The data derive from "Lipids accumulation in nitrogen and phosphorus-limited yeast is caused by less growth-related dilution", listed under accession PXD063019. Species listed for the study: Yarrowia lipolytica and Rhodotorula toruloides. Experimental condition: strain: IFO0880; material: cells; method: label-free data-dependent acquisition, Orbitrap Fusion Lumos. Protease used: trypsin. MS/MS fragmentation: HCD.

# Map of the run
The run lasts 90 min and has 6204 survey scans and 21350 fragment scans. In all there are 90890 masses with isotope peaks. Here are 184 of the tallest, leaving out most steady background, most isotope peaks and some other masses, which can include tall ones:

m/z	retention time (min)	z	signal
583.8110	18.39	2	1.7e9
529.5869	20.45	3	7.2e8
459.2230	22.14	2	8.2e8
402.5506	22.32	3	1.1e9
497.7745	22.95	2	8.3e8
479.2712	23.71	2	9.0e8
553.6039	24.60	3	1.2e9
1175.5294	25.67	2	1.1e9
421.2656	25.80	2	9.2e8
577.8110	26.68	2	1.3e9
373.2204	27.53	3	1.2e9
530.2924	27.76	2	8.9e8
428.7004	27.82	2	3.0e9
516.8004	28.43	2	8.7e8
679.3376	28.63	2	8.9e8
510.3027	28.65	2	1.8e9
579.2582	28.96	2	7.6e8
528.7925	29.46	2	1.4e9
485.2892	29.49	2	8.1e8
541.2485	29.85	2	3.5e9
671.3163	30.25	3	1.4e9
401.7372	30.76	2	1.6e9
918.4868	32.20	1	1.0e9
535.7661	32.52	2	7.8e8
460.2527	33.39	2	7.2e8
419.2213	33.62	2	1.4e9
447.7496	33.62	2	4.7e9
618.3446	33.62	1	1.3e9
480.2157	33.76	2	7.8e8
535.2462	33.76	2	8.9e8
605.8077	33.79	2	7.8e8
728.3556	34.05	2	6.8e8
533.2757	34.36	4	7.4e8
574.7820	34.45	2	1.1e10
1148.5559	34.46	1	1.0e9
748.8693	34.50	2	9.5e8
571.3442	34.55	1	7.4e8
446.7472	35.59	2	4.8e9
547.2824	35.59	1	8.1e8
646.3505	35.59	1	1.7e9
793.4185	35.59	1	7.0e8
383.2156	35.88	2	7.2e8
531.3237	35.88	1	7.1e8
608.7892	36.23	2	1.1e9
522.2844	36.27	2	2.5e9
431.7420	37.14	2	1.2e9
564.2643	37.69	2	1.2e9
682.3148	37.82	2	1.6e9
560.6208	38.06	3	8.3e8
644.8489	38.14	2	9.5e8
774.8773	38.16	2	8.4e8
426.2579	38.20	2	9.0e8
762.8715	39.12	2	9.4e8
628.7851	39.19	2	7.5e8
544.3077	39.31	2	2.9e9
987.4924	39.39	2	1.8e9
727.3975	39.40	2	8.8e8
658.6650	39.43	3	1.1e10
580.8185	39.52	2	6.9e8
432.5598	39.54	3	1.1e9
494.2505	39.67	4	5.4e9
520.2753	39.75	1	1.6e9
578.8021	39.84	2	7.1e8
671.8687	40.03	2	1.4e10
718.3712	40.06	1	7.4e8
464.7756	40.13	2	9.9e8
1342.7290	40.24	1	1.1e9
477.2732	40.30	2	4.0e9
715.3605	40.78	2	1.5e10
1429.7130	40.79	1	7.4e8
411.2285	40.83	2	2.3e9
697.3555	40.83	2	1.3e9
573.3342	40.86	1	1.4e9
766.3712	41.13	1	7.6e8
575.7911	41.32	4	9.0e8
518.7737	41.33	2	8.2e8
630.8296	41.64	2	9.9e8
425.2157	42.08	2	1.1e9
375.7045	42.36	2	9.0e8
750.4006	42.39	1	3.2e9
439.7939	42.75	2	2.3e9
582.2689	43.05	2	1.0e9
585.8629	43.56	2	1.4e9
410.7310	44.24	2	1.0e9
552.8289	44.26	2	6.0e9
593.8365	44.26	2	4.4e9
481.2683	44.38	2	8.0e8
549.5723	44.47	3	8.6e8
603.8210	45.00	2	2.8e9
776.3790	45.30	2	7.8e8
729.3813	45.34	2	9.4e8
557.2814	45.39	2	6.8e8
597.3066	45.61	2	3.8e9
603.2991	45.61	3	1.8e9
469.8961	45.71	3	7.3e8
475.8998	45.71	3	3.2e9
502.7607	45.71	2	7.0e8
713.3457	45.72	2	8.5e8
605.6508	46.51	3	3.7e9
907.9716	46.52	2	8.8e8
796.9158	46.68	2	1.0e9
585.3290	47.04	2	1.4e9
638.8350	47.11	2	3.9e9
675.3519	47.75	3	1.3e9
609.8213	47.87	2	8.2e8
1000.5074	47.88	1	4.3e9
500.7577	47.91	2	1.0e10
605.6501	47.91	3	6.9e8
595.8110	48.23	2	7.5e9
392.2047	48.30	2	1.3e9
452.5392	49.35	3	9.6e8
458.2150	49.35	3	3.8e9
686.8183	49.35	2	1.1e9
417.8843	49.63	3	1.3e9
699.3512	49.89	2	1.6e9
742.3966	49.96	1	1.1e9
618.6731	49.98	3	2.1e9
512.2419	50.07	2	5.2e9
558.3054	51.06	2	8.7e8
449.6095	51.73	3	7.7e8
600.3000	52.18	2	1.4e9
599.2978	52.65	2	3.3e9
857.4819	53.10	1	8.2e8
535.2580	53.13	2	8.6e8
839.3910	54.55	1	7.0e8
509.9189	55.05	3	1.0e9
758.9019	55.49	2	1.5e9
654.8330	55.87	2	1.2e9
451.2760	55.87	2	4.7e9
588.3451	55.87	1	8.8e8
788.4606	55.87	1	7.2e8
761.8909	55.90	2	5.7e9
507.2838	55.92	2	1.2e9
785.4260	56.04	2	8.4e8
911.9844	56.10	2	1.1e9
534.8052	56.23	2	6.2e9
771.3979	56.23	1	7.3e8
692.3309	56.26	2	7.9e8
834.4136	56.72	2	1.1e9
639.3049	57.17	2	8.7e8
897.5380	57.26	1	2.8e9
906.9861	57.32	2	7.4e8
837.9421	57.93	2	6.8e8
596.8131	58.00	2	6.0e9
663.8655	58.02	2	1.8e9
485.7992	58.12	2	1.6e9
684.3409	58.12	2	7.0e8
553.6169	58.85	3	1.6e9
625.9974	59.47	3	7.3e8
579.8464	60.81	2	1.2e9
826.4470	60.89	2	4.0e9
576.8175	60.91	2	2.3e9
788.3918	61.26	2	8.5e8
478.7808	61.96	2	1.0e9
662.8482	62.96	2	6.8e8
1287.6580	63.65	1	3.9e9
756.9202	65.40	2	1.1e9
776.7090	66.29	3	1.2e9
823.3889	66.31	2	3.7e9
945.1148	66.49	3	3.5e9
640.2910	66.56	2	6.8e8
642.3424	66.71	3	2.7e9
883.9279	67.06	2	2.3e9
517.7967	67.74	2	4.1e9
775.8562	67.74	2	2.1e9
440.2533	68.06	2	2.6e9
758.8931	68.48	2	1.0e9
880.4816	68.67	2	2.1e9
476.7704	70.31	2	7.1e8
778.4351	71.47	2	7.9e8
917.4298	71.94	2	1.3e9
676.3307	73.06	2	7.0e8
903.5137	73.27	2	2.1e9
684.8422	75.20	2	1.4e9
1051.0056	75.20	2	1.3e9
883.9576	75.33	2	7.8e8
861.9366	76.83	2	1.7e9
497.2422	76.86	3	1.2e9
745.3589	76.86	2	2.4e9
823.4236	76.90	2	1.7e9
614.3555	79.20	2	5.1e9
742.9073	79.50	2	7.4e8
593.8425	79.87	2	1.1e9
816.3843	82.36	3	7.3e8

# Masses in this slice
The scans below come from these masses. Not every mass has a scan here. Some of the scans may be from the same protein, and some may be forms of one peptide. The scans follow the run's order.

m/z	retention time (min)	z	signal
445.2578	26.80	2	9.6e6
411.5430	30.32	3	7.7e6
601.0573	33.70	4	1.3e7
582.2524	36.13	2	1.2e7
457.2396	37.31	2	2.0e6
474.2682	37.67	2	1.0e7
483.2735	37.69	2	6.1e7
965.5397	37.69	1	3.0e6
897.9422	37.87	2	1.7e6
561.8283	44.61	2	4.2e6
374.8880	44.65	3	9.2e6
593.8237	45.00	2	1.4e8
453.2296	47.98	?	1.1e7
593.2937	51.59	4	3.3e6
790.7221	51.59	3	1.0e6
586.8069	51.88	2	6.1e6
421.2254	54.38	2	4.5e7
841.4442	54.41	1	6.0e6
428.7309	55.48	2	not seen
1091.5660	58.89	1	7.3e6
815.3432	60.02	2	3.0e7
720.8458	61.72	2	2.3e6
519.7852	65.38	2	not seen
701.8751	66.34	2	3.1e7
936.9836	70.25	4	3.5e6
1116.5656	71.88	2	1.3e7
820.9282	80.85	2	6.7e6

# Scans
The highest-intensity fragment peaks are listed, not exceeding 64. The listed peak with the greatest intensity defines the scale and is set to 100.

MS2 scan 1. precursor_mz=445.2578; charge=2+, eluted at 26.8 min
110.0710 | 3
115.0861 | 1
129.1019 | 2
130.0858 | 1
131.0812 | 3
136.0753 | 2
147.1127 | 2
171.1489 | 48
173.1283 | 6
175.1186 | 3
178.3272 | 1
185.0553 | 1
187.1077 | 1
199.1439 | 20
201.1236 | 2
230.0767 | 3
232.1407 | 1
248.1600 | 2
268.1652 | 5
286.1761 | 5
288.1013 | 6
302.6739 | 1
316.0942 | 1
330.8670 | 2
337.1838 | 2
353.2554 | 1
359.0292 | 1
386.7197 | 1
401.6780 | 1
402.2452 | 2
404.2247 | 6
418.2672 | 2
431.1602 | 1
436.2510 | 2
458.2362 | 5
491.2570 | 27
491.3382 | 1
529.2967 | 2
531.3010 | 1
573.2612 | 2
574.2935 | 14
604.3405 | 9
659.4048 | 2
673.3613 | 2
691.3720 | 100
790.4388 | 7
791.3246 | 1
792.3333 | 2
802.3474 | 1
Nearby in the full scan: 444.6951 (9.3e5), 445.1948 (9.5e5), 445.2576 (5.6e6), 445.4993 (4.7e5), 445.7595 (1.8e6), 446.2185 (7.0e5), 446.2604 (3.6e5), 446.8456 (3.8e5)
Identified fragments: y1 +R at 175.1186, y4 +GTA at 404.2247, y5 +S at 491.2570, y6 +I at 604.3405, y6^2 at 302.6739, y7 +S at 691.3720, y8 +V at 790.4388, b2 +VV at 199.1439, b3 +S at 286.1761, y7-H2O at 673.3613, y7-H2O^2 at 337.1838, y8-H2O^2 at 386.7197, b3-H2O at 268.1652, a2 at 171.1489, prec-H2O^2 at 436.2510, SI-CO internal at 173.1283, VS internal at 187.1077, SI internal at 201.1236
Match: VVSISGTAR (firm, 99%)

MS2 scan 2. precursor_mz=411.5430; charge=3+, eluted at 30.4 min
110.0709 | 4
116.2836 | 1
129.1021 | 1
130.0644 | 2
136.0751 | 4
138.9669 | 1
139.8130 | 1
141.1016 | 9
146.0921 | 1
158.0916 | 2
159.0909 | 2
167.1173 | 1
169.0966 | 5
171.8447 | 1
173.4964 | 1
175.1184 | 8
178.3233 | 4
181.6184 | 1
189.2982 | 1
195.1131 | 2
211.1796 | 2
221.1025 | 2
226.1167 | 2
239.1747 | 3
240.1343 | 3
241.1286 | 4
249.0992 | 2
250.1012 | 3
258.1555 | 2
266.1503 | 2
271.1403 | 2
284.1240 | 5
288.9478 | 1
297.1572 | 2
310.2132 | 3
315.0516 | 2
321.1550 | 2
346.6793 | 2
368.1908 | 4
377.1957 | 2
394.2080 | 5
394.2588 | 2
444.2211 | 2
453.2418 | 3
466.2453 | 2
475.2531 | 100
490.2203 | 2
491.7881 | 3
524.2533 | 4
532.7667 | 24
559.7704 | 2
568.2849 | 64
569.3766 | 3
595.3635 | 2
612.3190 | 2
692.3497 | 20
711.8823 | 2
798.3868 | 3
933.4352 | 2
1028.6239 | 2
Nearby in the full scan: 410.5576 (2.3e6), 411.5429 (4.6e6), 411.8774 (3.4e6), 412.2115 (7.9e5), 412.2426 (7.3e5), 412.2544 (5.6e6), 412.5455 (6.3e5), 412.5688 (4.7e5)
Identified fragments: y1 +R at 175.1184, y5 at 692.3497, y5^2 at 346.6793, y7^2 +TR at 475.2531, y8^2 +D at 532.7667, y9^2 +A at 568.2849, b2 +PA at 169.0966, b3 +D at 284.1240, b5^2 +TR at 271.1403, y1-NH3 at 158.0916, y2-NH3 at 321.1550, y7-H2O^2 at 466.2453, y9-NH3^2 at 559.7704, a2 at 141.1016, TR internal at 258.1555, ADTR internal at 444.2211, Y immonium at 136.0751, W immonium at 159.0909
Match: PADTRPAWYR (firm, 99%)

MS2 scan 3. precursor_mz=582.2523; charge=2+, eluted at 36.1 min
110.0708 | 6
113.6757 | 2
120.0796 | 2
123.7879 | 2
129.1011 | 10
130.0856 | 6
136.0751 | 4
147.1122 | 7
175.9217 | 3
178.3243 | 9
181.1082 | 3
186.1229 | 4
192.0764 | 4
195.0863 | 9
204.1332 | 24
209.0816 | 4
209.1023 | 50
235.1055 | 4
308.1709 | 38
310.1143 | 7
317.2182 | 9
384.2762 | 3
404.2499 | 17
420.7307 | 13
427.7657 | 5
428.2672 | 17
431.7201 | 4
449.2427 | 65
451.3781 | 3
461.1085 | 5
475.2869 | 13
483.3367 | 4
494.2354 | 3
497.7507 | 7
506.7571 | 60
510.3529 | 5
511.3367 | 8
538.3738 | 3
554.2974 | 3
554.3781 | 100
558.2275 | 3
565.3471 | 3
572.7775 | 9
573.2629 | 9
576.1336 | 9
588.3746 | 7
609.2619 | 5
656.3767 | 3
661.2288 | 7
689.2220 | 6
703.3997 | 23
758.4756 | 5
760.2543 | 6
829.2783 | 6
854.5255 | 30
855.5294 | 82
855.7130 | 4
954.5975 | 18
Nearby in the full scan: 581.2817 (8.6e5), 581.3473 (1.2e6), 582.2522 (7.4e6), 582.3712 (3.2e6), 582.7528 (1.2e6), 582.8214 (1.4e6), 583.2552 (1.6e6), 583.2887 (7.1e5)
Identified fragments: y1 +K at 147.1122, y2 +G at 204.1332, y3 +L at 317.2182, y4 +S at 404.2499, y5 +A at 475.2869, y6 +L at 588.3746, y7 +D at 703.3997, y8^2 +H at 420.7307, y9^2 +G at 449.2427, y10^2 +D at 506.7571, b4 at 461.1085, b5 +D at 576.1336, b6 +L at 689.2220, b7 +A at 760.2543, y1-H2O at 129.1011, y1-NH3 at 130.0856, y2-H2O at 186.1229, y10-H2O^2 at 497.7507, b8-H2O at 829.2783, a6 at 661.2288, DGH internal at 310.1143, H immonium at 110.0708
Match: C(triox)DGHDLASLGK (good, 90%)

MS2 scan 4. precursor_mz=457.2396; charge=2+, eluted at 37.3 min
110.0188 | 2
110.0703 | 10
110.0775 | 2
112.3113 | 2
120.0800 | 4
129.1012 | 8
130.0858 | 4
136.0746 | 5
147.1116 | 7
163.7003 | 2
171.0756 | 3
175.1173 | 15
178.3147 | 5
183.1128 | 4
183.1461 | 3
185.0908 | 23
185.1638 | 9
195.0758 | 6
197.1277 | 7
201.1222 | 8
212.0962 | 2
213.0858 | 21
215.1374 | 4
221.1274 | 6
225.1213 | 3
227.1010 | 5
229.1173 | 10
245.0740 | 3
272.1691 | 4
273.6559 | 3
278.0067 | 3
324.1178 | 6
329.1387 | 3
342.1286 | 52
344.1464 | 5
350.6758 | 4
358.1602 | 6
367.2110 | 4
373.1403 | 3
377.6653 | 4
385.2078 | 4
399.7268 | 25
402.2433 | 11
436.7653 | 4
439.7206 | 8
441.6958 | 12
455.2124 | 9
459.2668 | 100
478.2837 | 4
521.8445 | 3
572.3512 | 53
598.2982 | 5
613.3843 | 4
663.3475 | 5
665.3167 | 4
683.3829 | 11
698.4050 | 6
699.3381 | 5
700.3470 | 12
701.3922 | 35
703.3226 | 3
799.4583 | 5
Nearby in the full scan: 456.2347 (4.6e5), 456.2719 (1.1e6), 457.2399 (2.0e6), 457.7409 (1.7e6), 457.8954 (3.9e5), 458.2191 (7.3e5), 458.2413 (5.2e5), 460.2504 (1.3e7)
Identified fragments: y1 +R at 175.1173, y4 +GGL at 402.2433, y5 +G at 459.2668, y6 +L at 572.3512, y7 +E at 701.3922, y8^2 +P at 399.7268, b2 +DP at 213.0858, b3 +E at 342.1286, b4 +L at 455.2124, y7-H2O at 683.3829, b2-H2O at 195.0758, b3-H2O at 324.1178, a2 at 185.0908, PE internal at 227.1010
Match: DPELGGGLR (firm, 99%)

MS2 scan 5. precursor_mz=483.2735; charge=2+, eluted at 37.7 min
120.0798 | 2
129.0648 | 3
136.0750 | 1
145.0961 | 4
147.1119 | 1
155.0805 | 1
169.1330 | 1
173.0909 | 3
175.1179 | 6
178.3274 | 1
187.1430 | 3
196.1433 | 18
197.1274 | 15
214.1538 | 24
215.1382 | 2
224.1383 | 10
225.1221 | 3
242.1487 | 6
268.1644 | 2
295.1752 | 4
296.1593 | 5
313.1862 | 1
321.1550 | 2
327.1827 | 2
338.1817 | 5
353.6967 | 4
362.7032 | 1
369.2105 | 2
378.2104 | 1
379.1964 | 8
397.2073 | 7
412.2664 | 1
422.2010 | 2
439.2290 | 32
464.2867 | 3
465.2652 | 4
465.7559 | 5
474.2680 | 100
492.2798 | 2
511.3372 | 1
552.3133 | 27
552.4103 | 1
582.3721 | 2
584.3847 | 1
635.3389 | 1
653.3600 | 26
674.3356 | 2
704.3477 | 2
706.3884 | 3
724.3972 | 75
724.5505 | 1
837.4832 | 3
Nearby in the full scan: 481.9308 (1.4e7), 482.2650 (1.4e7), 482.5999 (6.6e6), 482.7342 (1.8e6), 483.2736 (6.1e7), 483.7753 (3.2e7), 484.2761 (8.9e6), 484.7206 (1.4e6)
Identified fragments: y1 +R at 175.1179, y2 +Y at 338.1817, y3 +T at 439.2290, y4 +I at 552.3133, y5 +T at 653.3600, y5^2 at 327.1827, y6 +A at 724.3972, y6^2 at 362.7032, y7 +I at 837.4832, b2 +QI at 242.1487, b3 +A at 313.1862, y2-NH3 at 321.1550, y3-NH3 at 422.2010, y6-H2O at 706.3884, y6-H2O^2 at 353.6967, b2-H2O at 224.1383, b2-NH3 at 225.1221, b3-H2O at 295.1752, b3-NH3 at 296.1593, b4-NH3 at 397.2073, a2 at 214.1538, prec-H2O^2 at 474.2680, AT-CO internal at 145.0961, AT-H2O internal at 155.0805, AT internal at 173.0909, TI-CO internal at 187.1430, TI-H2O internal at 197.1274, TI internal at 215.1382, Y immonium at 136.0750
Match: QIATITYR (firm, 99%)

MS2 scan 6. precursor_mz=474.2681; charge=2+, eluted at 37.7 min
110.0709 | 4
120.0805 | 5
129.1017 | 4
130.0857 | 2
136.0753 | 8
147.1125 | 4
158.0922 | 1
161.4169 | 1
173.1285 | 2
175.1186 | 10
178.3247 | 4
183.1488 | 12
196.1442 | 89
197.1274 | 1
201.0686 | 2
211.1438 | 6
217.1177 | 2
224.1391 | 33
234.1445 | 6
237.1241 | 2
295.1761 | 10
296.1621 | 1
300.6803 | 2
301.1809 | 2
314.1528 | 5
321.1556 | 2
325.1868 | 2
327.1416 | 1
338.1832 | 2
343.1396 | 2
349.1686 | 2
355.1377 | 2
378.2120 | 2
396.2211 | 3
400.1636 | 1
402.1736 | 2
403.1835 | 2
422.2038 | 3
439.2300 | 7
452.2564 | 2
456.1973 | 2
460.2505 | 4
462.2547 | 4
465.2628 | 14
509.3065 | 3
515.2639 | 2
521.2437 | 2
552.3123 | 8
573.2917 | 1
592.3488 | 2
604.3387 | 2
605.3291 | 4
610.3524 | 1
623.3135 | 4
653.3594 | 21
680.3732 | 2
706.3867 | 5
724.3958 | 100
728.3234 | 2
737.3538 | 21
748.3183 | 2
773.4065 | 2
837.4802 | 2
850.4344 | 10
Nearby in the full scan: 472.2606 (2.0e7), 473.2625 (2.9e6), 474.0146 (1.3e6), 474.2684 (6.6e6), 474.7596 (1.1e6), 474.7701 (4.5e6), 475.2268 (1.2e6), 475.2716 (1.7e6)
Identified fragments: no assignments
Match: no peptide assigned

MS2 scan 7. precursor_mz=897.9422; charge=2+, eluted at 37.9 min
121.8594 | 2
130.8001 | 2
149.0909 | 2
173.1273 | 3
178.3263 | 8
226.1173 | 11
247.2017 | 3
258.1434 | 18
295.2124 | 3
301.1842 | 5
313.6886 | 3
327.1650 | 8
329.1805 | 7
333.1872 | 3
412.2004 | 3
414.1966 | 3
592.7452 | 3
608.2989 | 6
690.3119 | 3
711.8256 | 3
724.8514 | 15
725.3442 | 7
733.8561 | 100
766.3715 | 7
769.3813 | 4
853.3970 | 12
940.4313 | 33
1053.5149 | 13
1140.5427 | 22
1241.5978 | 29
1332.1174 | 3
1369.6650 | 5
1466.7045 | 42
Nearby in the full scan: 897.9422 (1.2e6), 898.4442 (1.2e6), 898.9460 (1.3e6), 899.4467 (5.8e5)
Identified fragments: y3 +ASR at 333.1872, y6 +STS at 608.2989, y8 +SA at 766.3715, y9 +S at 853.3970, y10 +S at 940.4313, y11 +L at 1053.5149, y12 +S at 1140.5427, y13 +T at 1241.5978, y14 +Q at 1369.6650, y15 +P at 1466.7045, y15^2 at 733.8561, y16^2 +A at 769.3813, b3 +SLG at 258.1434, b4 +A at 329.1805, y15-H2O^2 at 724.8514, b8-NH3 at 725.3442, a2 at 173.1273, a4 at 301.1842, PQ internal at 226.1173, PQT internal at 327.1650, PQTS internal at 414.1966
Match: SLGAPQTSLSSSASTSASR (firm, 99%)

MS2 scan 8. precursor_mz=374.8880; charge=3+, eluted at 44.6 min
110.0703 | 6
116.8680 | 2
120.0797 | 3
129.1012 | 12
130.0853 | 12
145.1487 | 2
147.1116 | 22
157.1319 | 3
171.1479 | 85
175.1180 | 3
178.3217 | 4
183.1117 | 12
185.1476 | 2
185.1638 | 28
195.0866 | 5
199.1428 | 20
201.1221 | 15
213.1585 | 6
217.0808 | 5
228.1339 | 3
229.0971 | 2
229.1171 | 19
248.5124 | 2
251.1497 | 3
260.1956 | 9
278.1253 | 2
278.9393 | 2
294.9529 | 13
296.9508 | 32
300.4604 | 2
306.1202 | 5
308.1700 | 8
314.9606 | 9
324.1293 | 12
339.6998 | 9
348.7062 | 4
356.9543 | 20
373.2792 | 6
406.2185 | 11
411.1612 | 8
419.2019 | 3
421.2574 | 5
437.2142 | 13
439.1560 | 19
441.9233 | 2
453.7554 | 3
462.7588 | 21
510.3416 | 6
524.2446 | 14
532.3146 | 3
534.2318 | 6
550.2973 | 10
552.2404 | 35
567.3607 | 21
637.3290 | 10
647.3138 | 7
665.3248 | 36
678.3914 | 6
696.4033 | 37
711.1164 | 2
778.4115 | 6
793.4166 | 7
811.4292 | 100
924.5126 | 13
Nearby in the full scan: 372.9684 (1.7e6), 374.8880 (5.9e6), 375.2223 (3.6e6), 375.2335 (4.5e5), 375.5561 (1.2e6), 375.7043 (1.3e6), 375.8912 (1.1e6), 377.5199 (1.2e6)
Identified fragments: y1 +K at 147.1116, y2 +I at 260.1956, y3 +L at 373.2792, y4 +H at 510.3416, y5 +G at 567.3607, y6 +E at 696.4033, y6^2 at 348.7062, y7 +D at 811.4292, y7^2 at 406.2185, y8 +L at 924.5126, y8^2 at 462.7588, b2 +VV at 199.1428, y1-H2O at 129.1012, y1-NH3 at 130.0853, y6-H2O at 678.3914, y6-H2O^2 at 339.6998, y7-H2O at 793.4166, y8-H2O^2 at 453.7554, a2 at 171.1479, VL-CO internal at 185.1638, GH internal at 195.0866, LD-CO internal at 201.1221, VL internal at 213.1585, LD internal at 229.1171, HL internal at 251.1497, EGH-H2O internal at 306.1202, GHL internal at 308.1700, EGH internal at 324.1293, GHLI internal at 421.2574, EGHL internal at 437.2142, DEGH internal at 439.1560, H immonium at 110.0703
Match: VVLDEGHLIK (firm, 99%)

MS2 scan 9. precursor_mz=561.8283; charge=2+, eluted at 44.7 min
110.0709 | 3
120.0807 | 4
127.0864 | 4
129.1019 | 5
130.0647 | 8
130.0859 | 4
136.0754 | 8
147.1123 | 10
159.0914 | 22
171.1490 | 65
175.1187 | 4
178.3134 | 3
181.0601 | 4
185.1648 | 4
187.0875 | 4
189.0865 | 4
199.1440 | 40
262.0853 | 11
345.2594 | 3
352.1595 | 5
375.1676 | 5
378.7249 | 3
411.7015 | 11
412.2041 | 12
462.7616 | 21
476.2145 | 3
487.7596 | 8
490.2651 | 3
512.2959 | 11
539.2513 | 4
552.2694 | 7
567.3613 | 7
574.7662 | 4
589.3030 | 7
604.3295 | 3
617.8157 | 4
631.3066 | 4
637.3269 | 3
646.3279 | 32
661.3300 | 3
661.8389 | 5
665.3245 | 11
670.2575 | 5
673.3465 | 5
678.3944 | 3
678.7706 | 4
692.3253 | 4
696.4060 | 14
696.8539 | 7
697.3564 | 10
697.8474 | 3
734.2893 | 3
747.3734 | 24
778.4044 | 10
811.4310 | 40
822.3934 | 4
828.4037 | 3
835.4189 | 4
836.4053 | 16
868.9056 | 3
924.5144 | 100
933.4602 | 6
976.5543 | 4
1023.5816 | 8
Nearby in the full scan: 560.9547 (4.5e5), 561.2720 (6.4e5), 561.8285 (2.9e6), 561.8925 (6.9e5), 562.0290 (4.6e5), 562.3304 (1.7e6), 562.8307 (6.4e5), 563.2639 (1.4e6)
The same neutral mass as scan 8, in a different charge state and at about the same time. The peaks in common include that scan's b2, y1, y5, y6, y7, y8 and y8^2.
Identified fragments: y1 +K at 147.1123, y5 at 567.3613, y6 +E at 696.4060, y7 +D at 811.4310, y8 +L at 924.5144, y8^2 at 462.7616, y9 +V at 1023.5816, y9^2 at 512.2959, b2 +VV at 199.1440, b9 at 976.5543, y1-H2O at 129.1019, y1-NH3 at 130.0859, y6-H2O at 678.3944, a2 at 171.1490, H immonium at 110.0709
Match: VVLDEGHLIK (firm, 99%)

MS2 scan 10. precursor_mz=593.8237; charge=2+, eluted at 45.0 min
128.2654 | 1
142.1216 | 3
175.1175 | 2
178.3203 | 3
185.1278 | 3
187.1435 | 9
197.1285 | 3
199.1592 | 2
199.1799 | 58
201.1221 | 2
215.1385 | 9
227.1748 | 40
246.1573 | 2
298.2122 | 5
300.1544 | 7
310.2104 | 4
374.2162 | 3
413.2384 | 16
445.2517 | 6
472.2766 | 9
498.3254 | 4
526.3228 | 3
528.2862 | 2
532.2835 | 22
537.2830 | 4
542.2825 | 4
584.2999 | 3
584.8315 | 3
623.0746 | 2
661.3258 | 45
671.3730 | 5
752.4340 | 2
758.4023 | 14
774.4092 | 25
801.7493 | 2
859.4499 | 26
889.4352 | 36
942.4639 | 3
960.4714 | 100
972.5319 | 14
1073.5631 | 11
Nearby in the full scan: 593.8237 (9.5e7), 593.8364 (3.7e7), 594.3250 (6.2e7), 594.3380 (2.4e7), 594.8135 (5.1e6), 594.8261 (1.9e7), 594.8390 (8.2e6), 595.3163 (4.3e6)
Identified fragments: y1 +R at 175.1175, y2 +A at 246.1573, y3 +Q at 374.2162, y4 +A at 445.2517, y5 +S at 532.2835, y6 +E at 661.3258, y7 +I at 774.4092, y8 +D at 889.4352, y9 +A at 960.4714, y10 +L at 1073.5631, y10^2 at 537.2830, b2 +LL at 227.1748, b3 +A at 298.2122, b4 +D at 413.2384, b5 +I at 526.3228, y9-H2O at 942.4639, a2 at 199.1799, a5 at 498.3254, LA internal at 185.1278, LAD internal at 300.1544
Match: LLADIESAQAR (firm, 99%)
Probable co-eluting peptide: ITITSAQPLDK, 2+, precursor 593.84. Ions: b2 at 215.1385, y4 at 472.2766, y6 at 671.3730, y7 at 758.4023, y8 at 859.4499, y9 at 972.5319

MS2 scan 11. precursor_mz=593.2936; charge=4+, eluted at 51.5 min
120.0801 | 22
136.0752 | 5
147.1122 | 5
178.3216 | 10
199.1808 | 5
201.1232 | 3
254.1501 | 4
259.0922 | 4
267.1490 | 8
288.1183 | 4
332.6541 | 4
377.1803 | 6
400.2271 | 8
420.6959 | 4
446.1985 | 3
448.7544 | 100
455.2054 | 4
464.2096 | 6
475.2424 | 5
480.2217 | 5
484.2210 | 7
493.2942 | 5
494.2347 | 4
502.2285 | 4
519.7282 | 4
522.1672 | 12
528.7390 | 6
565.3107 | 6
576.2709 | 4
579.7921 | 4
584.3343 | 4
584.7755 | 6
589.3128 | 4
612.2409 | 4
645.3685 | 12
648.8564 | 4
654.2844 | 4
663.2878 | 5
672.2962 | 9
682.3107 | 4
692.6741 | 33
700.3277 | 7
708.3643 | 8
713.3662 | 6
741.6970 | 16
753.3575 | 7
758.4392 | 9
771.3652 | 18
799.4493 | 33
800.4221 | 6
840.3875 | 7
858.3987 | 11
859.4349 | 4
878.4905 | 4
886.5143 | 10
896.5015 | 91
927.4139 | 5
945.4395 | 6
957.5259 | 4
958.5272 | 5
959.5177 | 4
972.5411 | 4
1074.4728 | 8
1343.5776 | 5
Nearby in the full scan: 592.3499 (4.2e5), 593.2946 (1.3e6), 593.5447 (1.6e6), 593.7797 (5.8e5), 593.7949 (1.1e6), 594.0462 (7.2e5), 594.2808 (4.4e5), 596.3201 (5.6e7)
Identified fragments: y1 +K at 147.1122, y5 at 589.3128, y7 +PI at 799.4493, y7^2 at 400.2271, y8 +P at 896.5015, y8^2 at 448.7544, y11^2 +GTI at 584.3343, y12^2 +E at 648.8564, y13^2 +E at 713.3662, b4 at 502.2285, b6 +PT at 700.3277, b7 +A at 771.3652, b8 +S at 858.3987, b9 +S at 945.4395, b10 +E at 1074.4728, y8-H2O at 878.4905, b4-H2O at 484.2210, b6-H2O at 682.3107, b7-H2O at 753.3575, b7-H2O^2 at 377.1803, b8-H2O at 840.3875, b8-H2O^2 at 420.6959, b9-H2O at 927.4139, b9-H2O^2 at 464.2096, b10-H2O^2 at 528.7390, b13-H2O at 1343.5776, b13-H2O^2 at 672.2962, EE internal at 259.0922, EGT internal at 288.1183, F immonium at 120.0801
Match: EDRTPTASSEEGTIPPIFHGTK (firm, 99%)

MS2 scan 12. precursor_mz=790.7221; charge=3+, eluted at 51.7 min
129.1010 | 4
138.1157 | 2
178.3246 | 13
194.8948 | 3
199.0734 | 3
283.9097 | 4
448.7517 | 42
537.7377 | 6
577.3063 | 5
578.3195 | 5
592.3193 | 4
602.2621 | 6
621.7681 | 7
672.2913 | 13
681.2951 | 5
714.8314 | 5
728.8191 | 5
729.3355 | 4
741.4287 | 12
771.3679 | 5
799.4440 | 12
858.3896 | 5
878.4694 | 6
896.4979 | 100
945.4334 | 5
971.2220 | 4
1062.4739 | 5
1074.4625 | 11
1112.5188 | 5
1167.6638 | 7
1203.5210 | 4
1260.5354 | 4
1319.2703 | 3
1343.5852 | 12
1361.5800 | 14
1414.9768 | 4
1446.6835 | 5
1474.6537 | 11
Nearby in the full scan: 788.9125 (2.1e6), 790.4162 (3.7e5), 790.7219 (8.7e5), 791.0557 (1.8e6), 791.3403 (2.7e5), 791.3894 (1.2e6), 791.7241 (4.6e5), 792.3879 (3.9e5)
The same neutral mass as scan 11, in a different charge state and at about the same time. The peaks in common include scan 11's b7, b8, b9, b10, y7, y8 and y8^2.
Identified fragments: y7 at 799.4440, y8 +P at 896.4979, y8^2 at 448.7517, y11 +GTI at 1167.6638, b7 at 771.3679, b8 +S at 858.3896, b9 +S at 945.4334, b10 +E at 1074.4625, b10^2 at 537.7377, b11 +E at 1203.5210, b11^2 at 602.2621, b12 +G at 1260.5354, b13 +T at 1361.5800, b13^2 at 681.2951, b14 +I at 1474.6537, b21^2 at 1112.5188, y1-H2O at 129.1010, b12-H2O^2 at 621.7681, b13-H2O at 1343.5852, b13-H2O^2 at 672.2913, b14-H2O^2 at 728.8191, b14-NH3^2 at 729.3355, PPIFH internal at 592.3193
Match: EDRTPTASSEEGTIPPIFHGTK (good, 90%)

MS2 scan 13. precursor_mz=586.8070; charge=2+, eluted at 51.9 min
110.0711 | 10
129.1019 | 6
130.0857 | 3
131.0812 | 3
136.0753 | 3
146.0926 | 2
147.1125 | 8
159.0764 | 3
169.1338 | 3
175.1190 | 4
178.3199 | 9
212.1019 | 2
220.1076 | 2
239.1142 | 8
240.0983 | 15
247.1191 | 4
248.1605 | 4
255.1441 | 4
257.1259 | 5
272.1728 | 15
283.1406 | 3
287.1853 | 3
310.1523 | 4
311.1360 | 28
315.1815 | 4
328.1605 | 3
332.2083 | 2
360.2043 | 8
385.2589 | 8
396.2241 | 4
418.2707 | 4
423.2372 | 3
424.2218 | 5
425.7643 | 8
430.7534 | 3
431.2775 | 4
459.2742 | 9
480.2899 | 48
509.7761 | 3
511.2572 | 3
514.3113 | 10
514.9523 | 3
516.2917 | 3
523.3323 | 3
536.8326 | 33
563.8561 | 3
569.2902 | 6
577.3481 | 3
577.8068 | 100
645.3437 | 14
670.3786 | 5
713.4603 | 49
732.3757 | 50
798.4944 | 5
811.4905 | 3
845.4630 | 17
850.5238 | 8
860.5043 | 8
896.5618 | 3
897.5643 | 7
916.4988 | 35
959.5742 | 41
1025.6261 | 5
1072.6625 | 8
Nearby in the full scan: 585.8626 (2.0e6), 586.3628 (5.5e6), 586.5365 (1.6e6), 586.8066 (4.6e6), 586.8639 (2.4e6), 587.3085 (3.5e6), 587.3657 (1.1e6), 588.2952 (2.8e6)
Identified fragments: y1 +R at 175.1190, y2 +P at 272.1728, y3 +I at 385.2589, y5 +ME at 645.3437, y6 +S at 732.3757, y7 +L at 845.4630, y7^2 at 423.2372, y8 +A at 916.4988, b2 +QQ at 257.1259, b3 +A at 328.1605, y2-NH3 at 255.1441, b2-H2O at 239.1142, b2-NH3 at 240.0983, b3-H2O at 310.1523, b3-NH3 at 311.1360, b4-NH3 at 424.2218, b5-NH3 at 511.2572, prec-H2O^2 at 577.8068
Match: QQALSMEIPR (firm, 99%)

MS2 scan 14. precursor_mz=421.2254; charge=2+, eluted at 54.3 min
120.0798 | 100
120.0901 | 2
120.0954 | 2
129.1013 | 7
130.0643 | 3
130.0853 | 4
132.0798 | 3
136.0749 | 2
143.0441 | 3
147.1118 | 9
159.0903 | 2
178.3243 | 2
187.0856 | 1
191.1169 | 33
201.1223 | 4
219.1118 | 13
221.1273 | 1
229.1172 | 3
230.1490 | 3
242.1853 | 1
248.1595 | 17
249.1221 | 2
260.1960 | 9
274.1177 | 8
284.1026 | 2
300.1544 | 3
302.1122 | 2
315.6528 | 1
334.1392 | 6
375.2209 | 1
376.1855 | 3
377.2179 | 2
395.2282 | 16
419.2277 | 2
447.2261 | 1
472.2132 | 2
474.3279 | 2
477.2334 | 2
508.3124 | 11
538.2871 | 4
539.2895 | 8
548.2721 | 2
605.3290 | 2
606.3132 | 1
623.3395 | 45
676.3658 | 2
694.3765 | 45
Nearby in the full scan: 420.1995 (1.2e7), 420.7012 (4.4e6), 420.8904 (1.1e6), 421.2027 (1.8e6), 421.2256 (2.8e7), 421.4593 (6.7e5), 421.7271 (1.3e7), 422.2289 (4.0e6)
Identified fragments: y1 +K at 147.1118, y2 +T at 248.1595, y3 +F at 395.2282, y4 +I at 508.3124, y5 +D at 623.3395, y6 +A at 694.3765, b2 +FA at 219.1118, b3 +D at 334.1392, b4 +I at 447.2261, y1-H2O at 129.1013, y1-NH3 at 130.0853, y2-H2O at 230.1490, y3-H2O at 377.2179, y5-H2O at 605.3290, y5-NH3 at 606.3132, y6-H2O at 676.3658, a2 at 191.1169, a4 at 419.2277, DI-CO internal at 201.1223, FT-CO internal at 221.1273, DI internal at 229.1172, FT internal at 249.1221, ADI internal at 300.1544, DIF internal at 376.1855, DIFT internal at 477.2334, F immonium at 120.0798
Match: FADIFTK (firm, 99%)

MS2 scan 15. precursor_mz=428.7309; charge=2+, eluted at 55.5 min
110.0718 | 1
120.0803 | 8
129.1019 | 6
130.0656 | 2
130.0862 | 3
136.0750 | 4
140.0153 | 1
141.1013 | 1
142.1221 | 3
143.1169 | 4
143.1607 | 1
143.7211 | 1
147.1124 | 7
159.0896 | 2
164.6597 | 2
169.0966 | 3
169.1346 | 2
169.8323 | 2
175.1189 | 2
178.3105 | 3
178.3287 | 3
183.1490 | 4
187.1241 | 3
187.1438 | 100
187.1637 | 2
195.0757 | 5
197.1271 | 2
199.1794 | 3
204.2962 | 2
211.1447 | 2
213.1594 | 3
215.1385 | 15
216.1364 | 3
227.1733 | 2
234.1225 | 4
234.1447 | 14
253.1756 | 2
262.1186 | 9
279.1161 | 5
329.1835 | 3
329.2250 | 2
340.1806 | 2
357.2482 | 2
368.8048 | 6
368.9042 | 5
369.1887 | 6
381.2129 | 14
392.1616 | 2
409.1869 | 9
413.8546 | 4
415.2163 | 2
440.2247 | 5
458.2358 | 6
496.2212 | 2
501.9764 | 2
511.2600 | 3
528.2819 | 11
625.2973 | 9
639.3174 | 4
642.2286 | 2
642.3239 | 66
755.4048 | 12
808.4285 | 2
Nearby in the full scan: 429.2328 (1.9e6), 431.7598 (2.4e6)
Identified fragments: y1 +K at 147.1124, y2 +S at 234.1447, y3 +F at 381.2129, y4 +F at 528.2819, y5 +N at 642.3239, y6 +L at 755.4048, b2 +TL at 215.1385, b3 +N at 329.1835, y1-H2O at 129.1019, y1-NH3 at 130.0862, y2-H2O at 216.1364, y4-NH3 at 511.2600, y5-NH3 at 625.2973, b2-H2O at 197.1271, b4-H2O at 458.2358, a2 at 187.1438, NF-CO internal at 234.1225, NF internal at 262.1186, NFF internal at 409.1869, NFFS internal at 496.2212, F immonium at 120.0803
Match: TLNFFSK (firm, 99%)

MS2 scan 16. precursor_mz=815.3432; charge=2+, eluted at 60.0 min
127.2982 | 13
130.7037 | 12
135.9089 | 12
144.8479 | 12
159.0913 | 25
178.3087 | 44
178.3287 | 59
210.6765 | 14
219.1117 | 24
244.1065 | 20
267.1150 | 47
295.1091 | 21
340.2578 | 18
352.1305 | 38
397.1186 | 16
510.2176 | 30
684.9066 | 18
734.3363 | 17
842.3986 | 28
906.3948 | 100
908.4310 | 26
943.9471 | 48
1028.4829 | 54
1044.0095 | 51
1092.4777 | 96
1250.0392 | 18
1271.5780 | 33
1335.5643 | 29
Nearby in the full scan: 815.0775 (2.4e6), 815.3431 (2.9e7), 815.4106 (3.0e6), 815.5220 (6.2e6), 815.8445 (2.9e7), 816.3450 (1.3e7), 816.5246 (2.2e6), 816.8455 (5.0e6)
Identified fragments: y7 at 734.3363, y9 +GD at 906.3948, y10 +W at 1092.4777, y12 +GW at 1335.5643, b2 +YM at 295.1091, b3 +G at 352.1305, y9-CH4SO at 842.3986, y12-CH4SO at 1271.5780, a2 at 267.1150, GW internal at 244.1065, W immonium at 159.0913
Match: YMGWWGDM(ox)GGPTQK (good, 90%)

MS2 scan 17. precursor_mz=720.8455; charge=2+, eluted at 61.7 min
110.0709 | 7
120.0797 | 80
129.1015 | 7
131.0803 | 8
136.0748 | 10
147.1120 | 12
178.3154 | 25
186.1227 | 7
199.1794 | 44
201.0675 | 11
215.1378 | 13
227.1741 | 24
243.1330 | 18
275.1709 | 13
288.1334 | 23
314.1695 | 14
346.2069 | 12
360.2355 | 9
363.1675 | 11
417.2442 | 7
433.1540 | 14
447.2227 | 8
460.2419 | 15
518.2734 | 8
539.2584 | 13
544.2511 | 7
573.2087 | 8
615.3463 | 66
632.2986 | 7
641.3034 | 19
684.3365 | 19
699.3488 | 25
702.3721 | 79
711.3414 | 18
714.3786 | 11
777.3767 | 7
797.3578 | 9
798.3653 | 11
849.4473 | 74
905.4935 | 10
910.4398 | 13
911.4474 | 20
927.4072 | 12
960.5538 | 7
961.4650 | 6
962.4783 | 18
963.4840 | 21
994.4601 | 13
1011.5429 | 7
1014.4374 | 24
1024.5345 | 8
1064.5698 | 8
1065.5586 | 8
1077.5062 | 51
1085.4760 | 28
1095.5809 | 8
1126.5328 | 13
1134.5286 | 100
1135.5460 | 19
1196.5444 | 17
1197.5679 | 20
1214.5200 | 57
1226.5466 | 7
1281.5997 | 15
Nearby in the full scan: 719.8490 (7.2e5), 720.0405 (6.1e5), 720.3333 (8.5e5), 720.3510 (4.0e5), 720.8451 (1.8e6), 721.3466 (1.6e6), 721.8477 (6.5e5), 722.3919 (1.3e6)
Identified fragments: y1 +K at 147.1120, y5 at 699.3488, y6 +C(nem) at 927.4072, y7 +S at 1014.4374, y8 +A at 1085.4760, y9 +E at 1214.5200, b2 +LI at 227.1741, y1-H2O at 129.1015, a2 at 199.1794
Match: LIEASC(nem)PC(nem)QVK (good, 95%)

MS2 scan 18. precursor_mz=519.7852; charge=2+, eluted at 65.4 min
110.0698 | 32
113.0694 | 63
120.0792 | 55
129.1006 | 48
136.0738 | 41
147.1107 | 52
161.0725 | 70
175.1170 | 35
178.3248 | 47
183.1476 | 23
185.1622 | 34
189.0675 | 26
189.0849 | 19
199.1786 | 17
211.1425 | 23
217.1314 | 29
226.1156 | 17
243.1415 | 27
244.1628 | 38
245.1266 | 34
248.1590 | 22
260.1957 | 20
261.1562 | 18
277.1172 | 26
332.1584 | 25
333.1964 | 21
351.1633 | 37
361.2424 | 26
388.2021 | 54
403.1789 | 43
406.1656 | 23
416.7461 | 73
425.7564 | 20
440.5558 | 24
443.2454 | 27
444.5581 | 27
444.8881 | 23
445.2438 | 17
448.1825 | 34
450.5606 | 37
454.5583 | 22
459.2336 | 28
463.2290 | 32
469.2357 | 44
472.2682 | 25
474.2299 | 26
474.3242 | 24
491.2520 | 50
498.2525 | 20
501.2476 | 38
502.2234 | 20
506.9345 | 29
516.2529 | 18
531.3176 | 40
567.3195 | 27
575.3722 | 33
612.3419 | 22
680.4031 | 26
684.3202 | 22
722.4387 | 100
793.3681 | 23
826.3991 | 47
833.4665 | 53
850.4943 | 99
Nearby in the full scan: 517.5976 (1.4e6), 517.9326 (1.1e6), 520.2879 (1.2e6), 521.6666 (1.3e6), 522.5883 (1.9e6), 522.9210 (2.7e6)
Identified fragments: y1 +K at 147.1107, y2 +T at 248.1590, y3 +L at 361.2424, y4 +L at 474.3242, y5 +T at 575.3722, y6 +F at 722.4387, y7 +Q at 850.4943, y7^2 at 425.7564, b2 +GM at 189.0675, y1-H2O at 129.1006, y7-NH3 at 833.4665, y7-H2O^2 at 416.7461, a2 at 161.0725, F immonium at 120.0792
Match: GMQFTLLTK (firm, 98%)

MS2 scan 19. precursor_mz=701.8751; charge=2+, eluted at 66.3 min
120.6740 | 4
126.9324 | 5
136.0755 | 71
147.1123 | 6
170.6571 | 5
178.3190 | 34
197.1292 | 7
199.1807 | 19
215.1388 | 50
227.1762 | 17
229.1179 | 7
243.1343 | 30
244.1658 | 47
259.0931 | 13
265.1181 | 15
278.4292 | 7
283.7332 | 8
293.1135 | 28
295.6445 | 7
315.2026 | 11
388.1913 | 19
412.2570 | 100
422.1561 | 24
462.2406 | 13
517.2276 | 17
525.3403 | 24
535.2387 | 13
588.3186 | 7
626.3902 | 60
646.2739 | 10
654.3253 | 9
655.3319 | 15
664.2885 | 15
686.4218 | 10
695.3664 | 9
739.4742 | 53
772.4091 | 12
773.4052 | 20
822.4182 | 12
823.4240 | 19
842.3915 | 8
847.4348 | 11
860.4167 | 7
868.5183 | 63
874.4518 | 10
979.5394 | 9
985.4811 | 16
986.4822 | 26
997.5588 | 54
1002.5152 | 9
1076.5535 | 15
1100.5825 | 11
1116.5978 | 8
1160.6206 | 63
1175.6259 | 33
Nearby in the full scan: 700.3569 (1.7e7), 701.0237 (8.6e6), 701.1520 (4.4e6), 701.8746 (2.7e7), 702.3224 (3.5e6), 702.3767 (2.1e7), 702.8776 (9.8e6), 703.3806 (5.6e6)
Identified fragments: y1 +K at 147.1123, y2 +P at 244.1658, y3 +A at 315.2026, y4 +P at 412.2570, y5 +I at 525.3403, y6 +T at 626.3902, y7 +I at 739.4742, y8 +E at 868.5183, y9 +E at 997.5588, y10 +Y at 1160.6206, b2 +EL at 243.1343, b4 +YE at 535.2387, b5 +E at 664.2885, y9-H2O at 979.5394, b3-H2O at 388.1913, b4-H2O at 517.2276, b5-H2O at 646.2739, b7-H2O at 860.4167, a2 at 215.1388, EE internal at 259.0931, YE-CO internal at 265.1181, YE internal at 293.1135, YEE internal at 422.1561, Y immonium at 136.0755
Match: ELYEEITIPAPK (firm, 99%)

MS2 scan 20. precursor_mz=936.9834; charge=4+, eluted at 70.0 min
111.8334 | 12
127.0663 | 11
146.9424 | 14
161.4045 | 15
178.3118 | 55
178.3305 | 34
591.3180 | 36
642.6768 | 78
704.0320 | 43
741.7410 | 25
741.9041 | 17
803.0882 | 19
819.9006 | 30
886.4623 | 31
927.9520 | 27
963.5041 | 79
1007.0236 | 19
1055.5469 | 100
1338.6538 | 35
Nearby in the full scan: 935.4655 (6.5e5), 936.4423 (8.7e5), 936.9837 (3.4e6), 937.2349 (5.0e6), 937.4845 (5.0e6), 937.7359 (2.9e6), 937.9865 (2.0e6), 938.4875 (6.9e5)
Identified fragments: y18^2 at 886.4623, y18^3 at 591.3180, y20^2 +PG at 963.5041, y20^3 at 642.6768, y21^2 +S at 1007.0236, y22^2 +P at 1055.5469, y22^3 at 704.0320, y23^3 +L at 741.7410, y25^3 +PS at 803.0882, b13 at 1338.6538
Match: DLNTSLQSHGVSVPSLPSPGPPPPIPPRPSSSSPSSGK (tentative, 60%); alternatively another sequence or form (tentative, 40%)

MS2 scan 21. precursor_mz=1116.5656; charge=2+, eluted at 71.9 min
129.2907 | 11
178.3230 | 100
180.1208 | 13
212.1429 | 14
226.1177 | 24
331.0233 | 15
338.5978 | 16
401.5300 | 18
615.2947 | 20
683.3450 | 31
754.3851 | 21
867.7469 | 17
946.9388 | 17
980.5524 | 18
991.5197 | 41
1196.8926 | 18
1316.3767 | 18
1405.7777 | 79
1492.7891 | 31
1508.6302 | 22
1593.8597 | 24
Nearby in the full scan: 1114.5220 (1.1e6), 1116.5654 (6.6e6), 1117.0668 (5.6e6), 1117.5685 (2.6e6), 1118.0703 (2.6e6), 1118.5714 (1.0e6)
Identified fragments: y6 at 683.3450, y7 +A at 754.3851, y9 +LL at 980.5524, y13 at 1405.7777, y15 +TS at 1593.8597, y18^2 +PQY at 991.5197, PQ internal at 226.1177
Match: YSPQYTSPTLNLLAPQPGER (good, 90%)

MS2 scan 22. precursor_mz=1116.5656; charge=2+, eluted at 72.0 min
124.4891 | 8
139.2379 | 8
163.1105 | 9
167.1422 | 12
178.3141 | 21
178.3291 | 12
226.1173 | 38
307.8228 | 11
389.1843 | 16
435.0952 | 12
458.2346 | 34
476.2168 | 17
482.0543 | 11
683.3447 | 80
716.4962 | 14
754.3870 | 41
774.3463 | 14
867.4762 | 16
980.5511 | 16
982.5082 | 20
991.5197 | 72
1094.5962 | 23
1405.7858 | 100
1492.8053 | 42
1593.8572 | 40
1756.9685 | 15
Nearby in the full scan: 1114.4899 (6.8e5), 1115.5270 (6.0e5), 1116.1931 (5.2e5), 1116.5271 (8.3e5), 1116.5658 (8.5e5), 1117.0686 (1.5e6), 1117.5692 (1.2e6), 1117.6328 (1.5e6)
The same precursor as scan 21 and at about the same time. Shared peaks include scan 21's y6, y7, y9, y13, y15 and y18^2.
Identified fragments: y4 at 458.2346, y6 +PQ at 683.3447, y7 +A at 754.3870, y8 +L at 867.4762, y9 +L at 980.5511, y10 +N at 1094.5962, y13 +PTL at 1405.7858, y14 +S at 1492.8053, y15 +T at 1593.8572, y18^2 +PQY at 991.5197, b4 at 476.2168, y18-H2O^2 at 982.5082, PQ internal at 226.1173, PQY internal at 389.1843
Match: YSPQYTSPTLNLLAPQPGER (firm, 99%)

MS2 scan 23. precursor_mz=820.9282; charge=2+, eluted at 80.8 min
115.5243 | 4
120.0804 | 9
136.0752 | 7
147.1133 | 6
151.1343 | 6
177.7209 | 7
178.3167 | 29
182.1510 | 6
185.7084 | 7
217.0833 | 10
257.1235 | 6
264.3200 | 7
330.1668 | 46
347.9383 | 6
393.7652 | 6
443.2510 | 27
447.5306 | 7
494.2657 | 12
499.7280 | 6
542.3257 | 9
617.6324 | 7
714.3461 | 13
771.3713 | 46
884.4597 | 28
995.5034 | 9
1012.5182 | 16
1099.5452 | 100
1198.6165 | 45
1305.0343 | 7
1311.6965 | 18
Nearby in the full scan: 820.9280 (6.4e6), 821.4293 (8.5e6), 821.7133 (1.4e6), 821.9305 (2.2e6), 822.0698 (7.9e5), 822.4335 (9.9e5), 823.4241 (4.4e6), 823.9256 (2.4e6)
Identified fragments: y1 +K at 147.1133, y4 +FAE at 494.2657, y6 +GY at 714.3461, y7 +G at 771.3713, y8 +L at 884.4597, y9 +Q at 1012.5182, y10 +S at 1099.5452, y11 +V at 1198.6165, y12 +L at 1311.6965, b2 +TD at 217.0833, b3 +I at 330.1668, b4 +L at 443.2510, b5 +V at 542.3257, y9-NH3 at 995.5034, F immonium at 120.0804, Y immonium at 136.0752
Match: TDILVSQLGGYFAEK (firm, 99%)

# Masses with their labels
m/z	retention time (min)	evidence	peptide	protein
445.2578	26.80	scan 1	VVSISGTAR	RHTO0S07e04918g1_1 (A0A061AYW8)
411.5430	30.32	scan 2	PADTRPAWYR	Complex 1 LYR protein domain-containing protein (A0A0K3CU32)
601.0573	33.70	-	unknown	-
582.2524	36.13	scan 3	C(triox)DGHDLASLGK	Cyclopropane-fatty-acyl-phospholipid synthase (A0A0K3CDA0)
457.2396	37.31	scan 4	DPELGGGLR	Complex 1 LYR protein domain-containing protein (A0A0K3CU32)
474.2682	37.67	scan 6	unknown	-
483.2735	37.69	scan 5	QIATITYR	RHTO0S07e04918g1_1 (A0A061AYW8)
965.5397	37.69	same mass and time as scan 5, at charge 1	QIATITYR	RHTO0S07e04918g1_1 (A0A061AYW8)
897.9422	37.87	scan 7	SLGAPQTSLSSSASTSASR	chitin synthase (A0A0K3CC35)
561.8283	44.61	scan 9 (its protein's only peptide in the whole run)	VVLDEGHLIK	RHTO0S05e01992g1_1 (A0A061B019) (rests on one peptide)
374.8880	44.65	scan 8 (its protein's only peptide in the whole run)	VVLDEGHLIK	RHTO0S05e01992g1_1 (A0A061B019) (rests on one peptide)
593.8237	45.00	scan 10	LLADIESAQAR	chitin synthase (A0A0K3CC35)
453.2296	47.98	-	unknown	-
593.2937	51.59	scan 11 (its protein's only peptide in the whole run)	EDRTPTASSEEGTIPPIFHGTK	Proteophosphoglycan ppg4 (A0A2S9ZY70) (rests on one peptide)
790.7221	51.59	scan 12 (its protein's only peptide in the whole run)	EDRTPTASSEEGTIPPIFHGTK	Proteophosphoglycan ppg4 (A0A2S9ZY70) (rests on one peptide)
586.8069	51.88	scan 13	QQALSMEIPR	RHTO0S11e01882g1_1 (A0A061BCG9)
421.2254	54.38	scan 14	FADIFTK	DNA ligase (A0A0K3CUP6)
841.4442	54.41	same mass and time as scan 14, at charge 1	FADIFTK	DNA ligase (A0A0K3CUP6)
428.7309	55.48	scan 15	TLNFFSK	DNA ligase (A0A0K3CUP6)
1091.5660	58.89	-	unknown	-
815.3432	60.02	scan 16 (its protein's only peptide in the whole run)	YMGWWGDM(ox)GGPTQK	Cytochrome b-c1 complex subunit 8 (A0A511KPZ1) (rests on one peptide)
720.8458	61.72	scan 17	LIEASC(nem)PC(nem)QVK	BY PROTMAP: gi|472584402|gb|EMS21996.1| DNA/RNA helicase, DEAD/DEAH box type [Rhodosporidium toruloides NP11] gi|647395260|emb|CDR36546.1| RHTO0S02e03576g1_1 [Rhodosporidium toruloides] (A0A0K3CJH8)
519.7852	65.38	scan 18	GMQFTLLTK	RHTO0S11e01882g1_1 (A0A061BCG9)
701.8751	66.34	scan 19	ELYEEITIPAPK	BY PROTMAP: gi|472584402|gb|EMS21996.1| DNA/RNA helicase, DEAD/DEAH box type [Rhodosporidium toruloides NP11] gi|647395260|emb|CDR36546.1| RHTO0S02e03576g1_1 [Rhodosporidium toruloides] (A0A0K3CJH8)
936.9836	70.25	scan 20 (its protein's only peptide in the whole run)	DLNTSLQSHGVSVPSLPSPGPPPPIPPRPSSSSPSSGK (uncertain)	Bulb-type lectin domain-containing protein (A0A2T0AF01), if the peptide is right (rests on one peptide)
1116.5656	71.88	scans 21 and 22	YSPQYTSPTLNLLAPQPGER	Cyclopropane-fatty-acyl-phospholipid synthase (A0A0K3CDA0)
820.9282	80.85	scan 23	TDILVSQLGGYFAEK	BY PROTMAP: gi|472584402|gb|EMS21996.1| DNA/RNA helicase, DEAD/DEAH box type [Rhodosporidium toruloides NP11] gi|647395260|emb|CDR36546.1| RHTO0S02e03576g1_1 [Rhodosporidium toruloides] (A0A0K3CJH8)

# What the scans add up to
- Scans 1 and 5: 2 peptides of RHTO0S07e04918g1_1 (RHTO0S_07e04918g, A0A061AYW8). These scans cover residues 281-289 and 331-338 of its 551 residues.
- Scans 2 and 4: 2 peptides of Complex 1 LYR protein domain-containing protein (FGENESH: predicted gene_14.177, A0A0K3CU32). These scans cover residues 27-36 and 44-52 of its 105 residues.
- Scans 3, 21 and 22: 2 peptides of Cyclopropane-fatty-acyl-phospholipid synthase (FGENESH: predicted gene_4.199, A0A0K3CDA0). These scans cover residues 24-43 and 105-115 of its 283 residues.
- Scans 7 and 10: 2 peptides of chitin synthase (FGENESH: predicted gene_6.57, A0A0K3CC35). These scans cover residues 895-913 and 955-965 of its 1416 residues.
- Scans 13 and 18: 2 peptides of RHTO0S11e01882g1_1 (RHTO0S_11e01882g, A0A061BCG9). These scans cover residues 1023-1031 and 1036-1045 of its 1114 residues.
- Scans 14 and 15: 2 peptides of DNA ligase (FGENESH: predicted gene_15.148, A0A0K3CUP6). These scans cover residues 33-39 and 223-229 of its 872 residues.
- Scans 17, 19 and 23: 3 peptides of BY PROTMAP: gi|472584402|gb|EMS21996.1| DNA/RNA helicase, DEAD/DEAH box type [Rhodosporidium toruloides NP11] gi|647395260|emb|CDR36546.1| RHTO0S02e03576g1_1 [Rhodosporidium toruloides] (FGENESH: predicted gene_8.401, A0A0K3CJH8). These scans cover residues 296-307, 913-923 and 1682-1696 of its 1812 residues.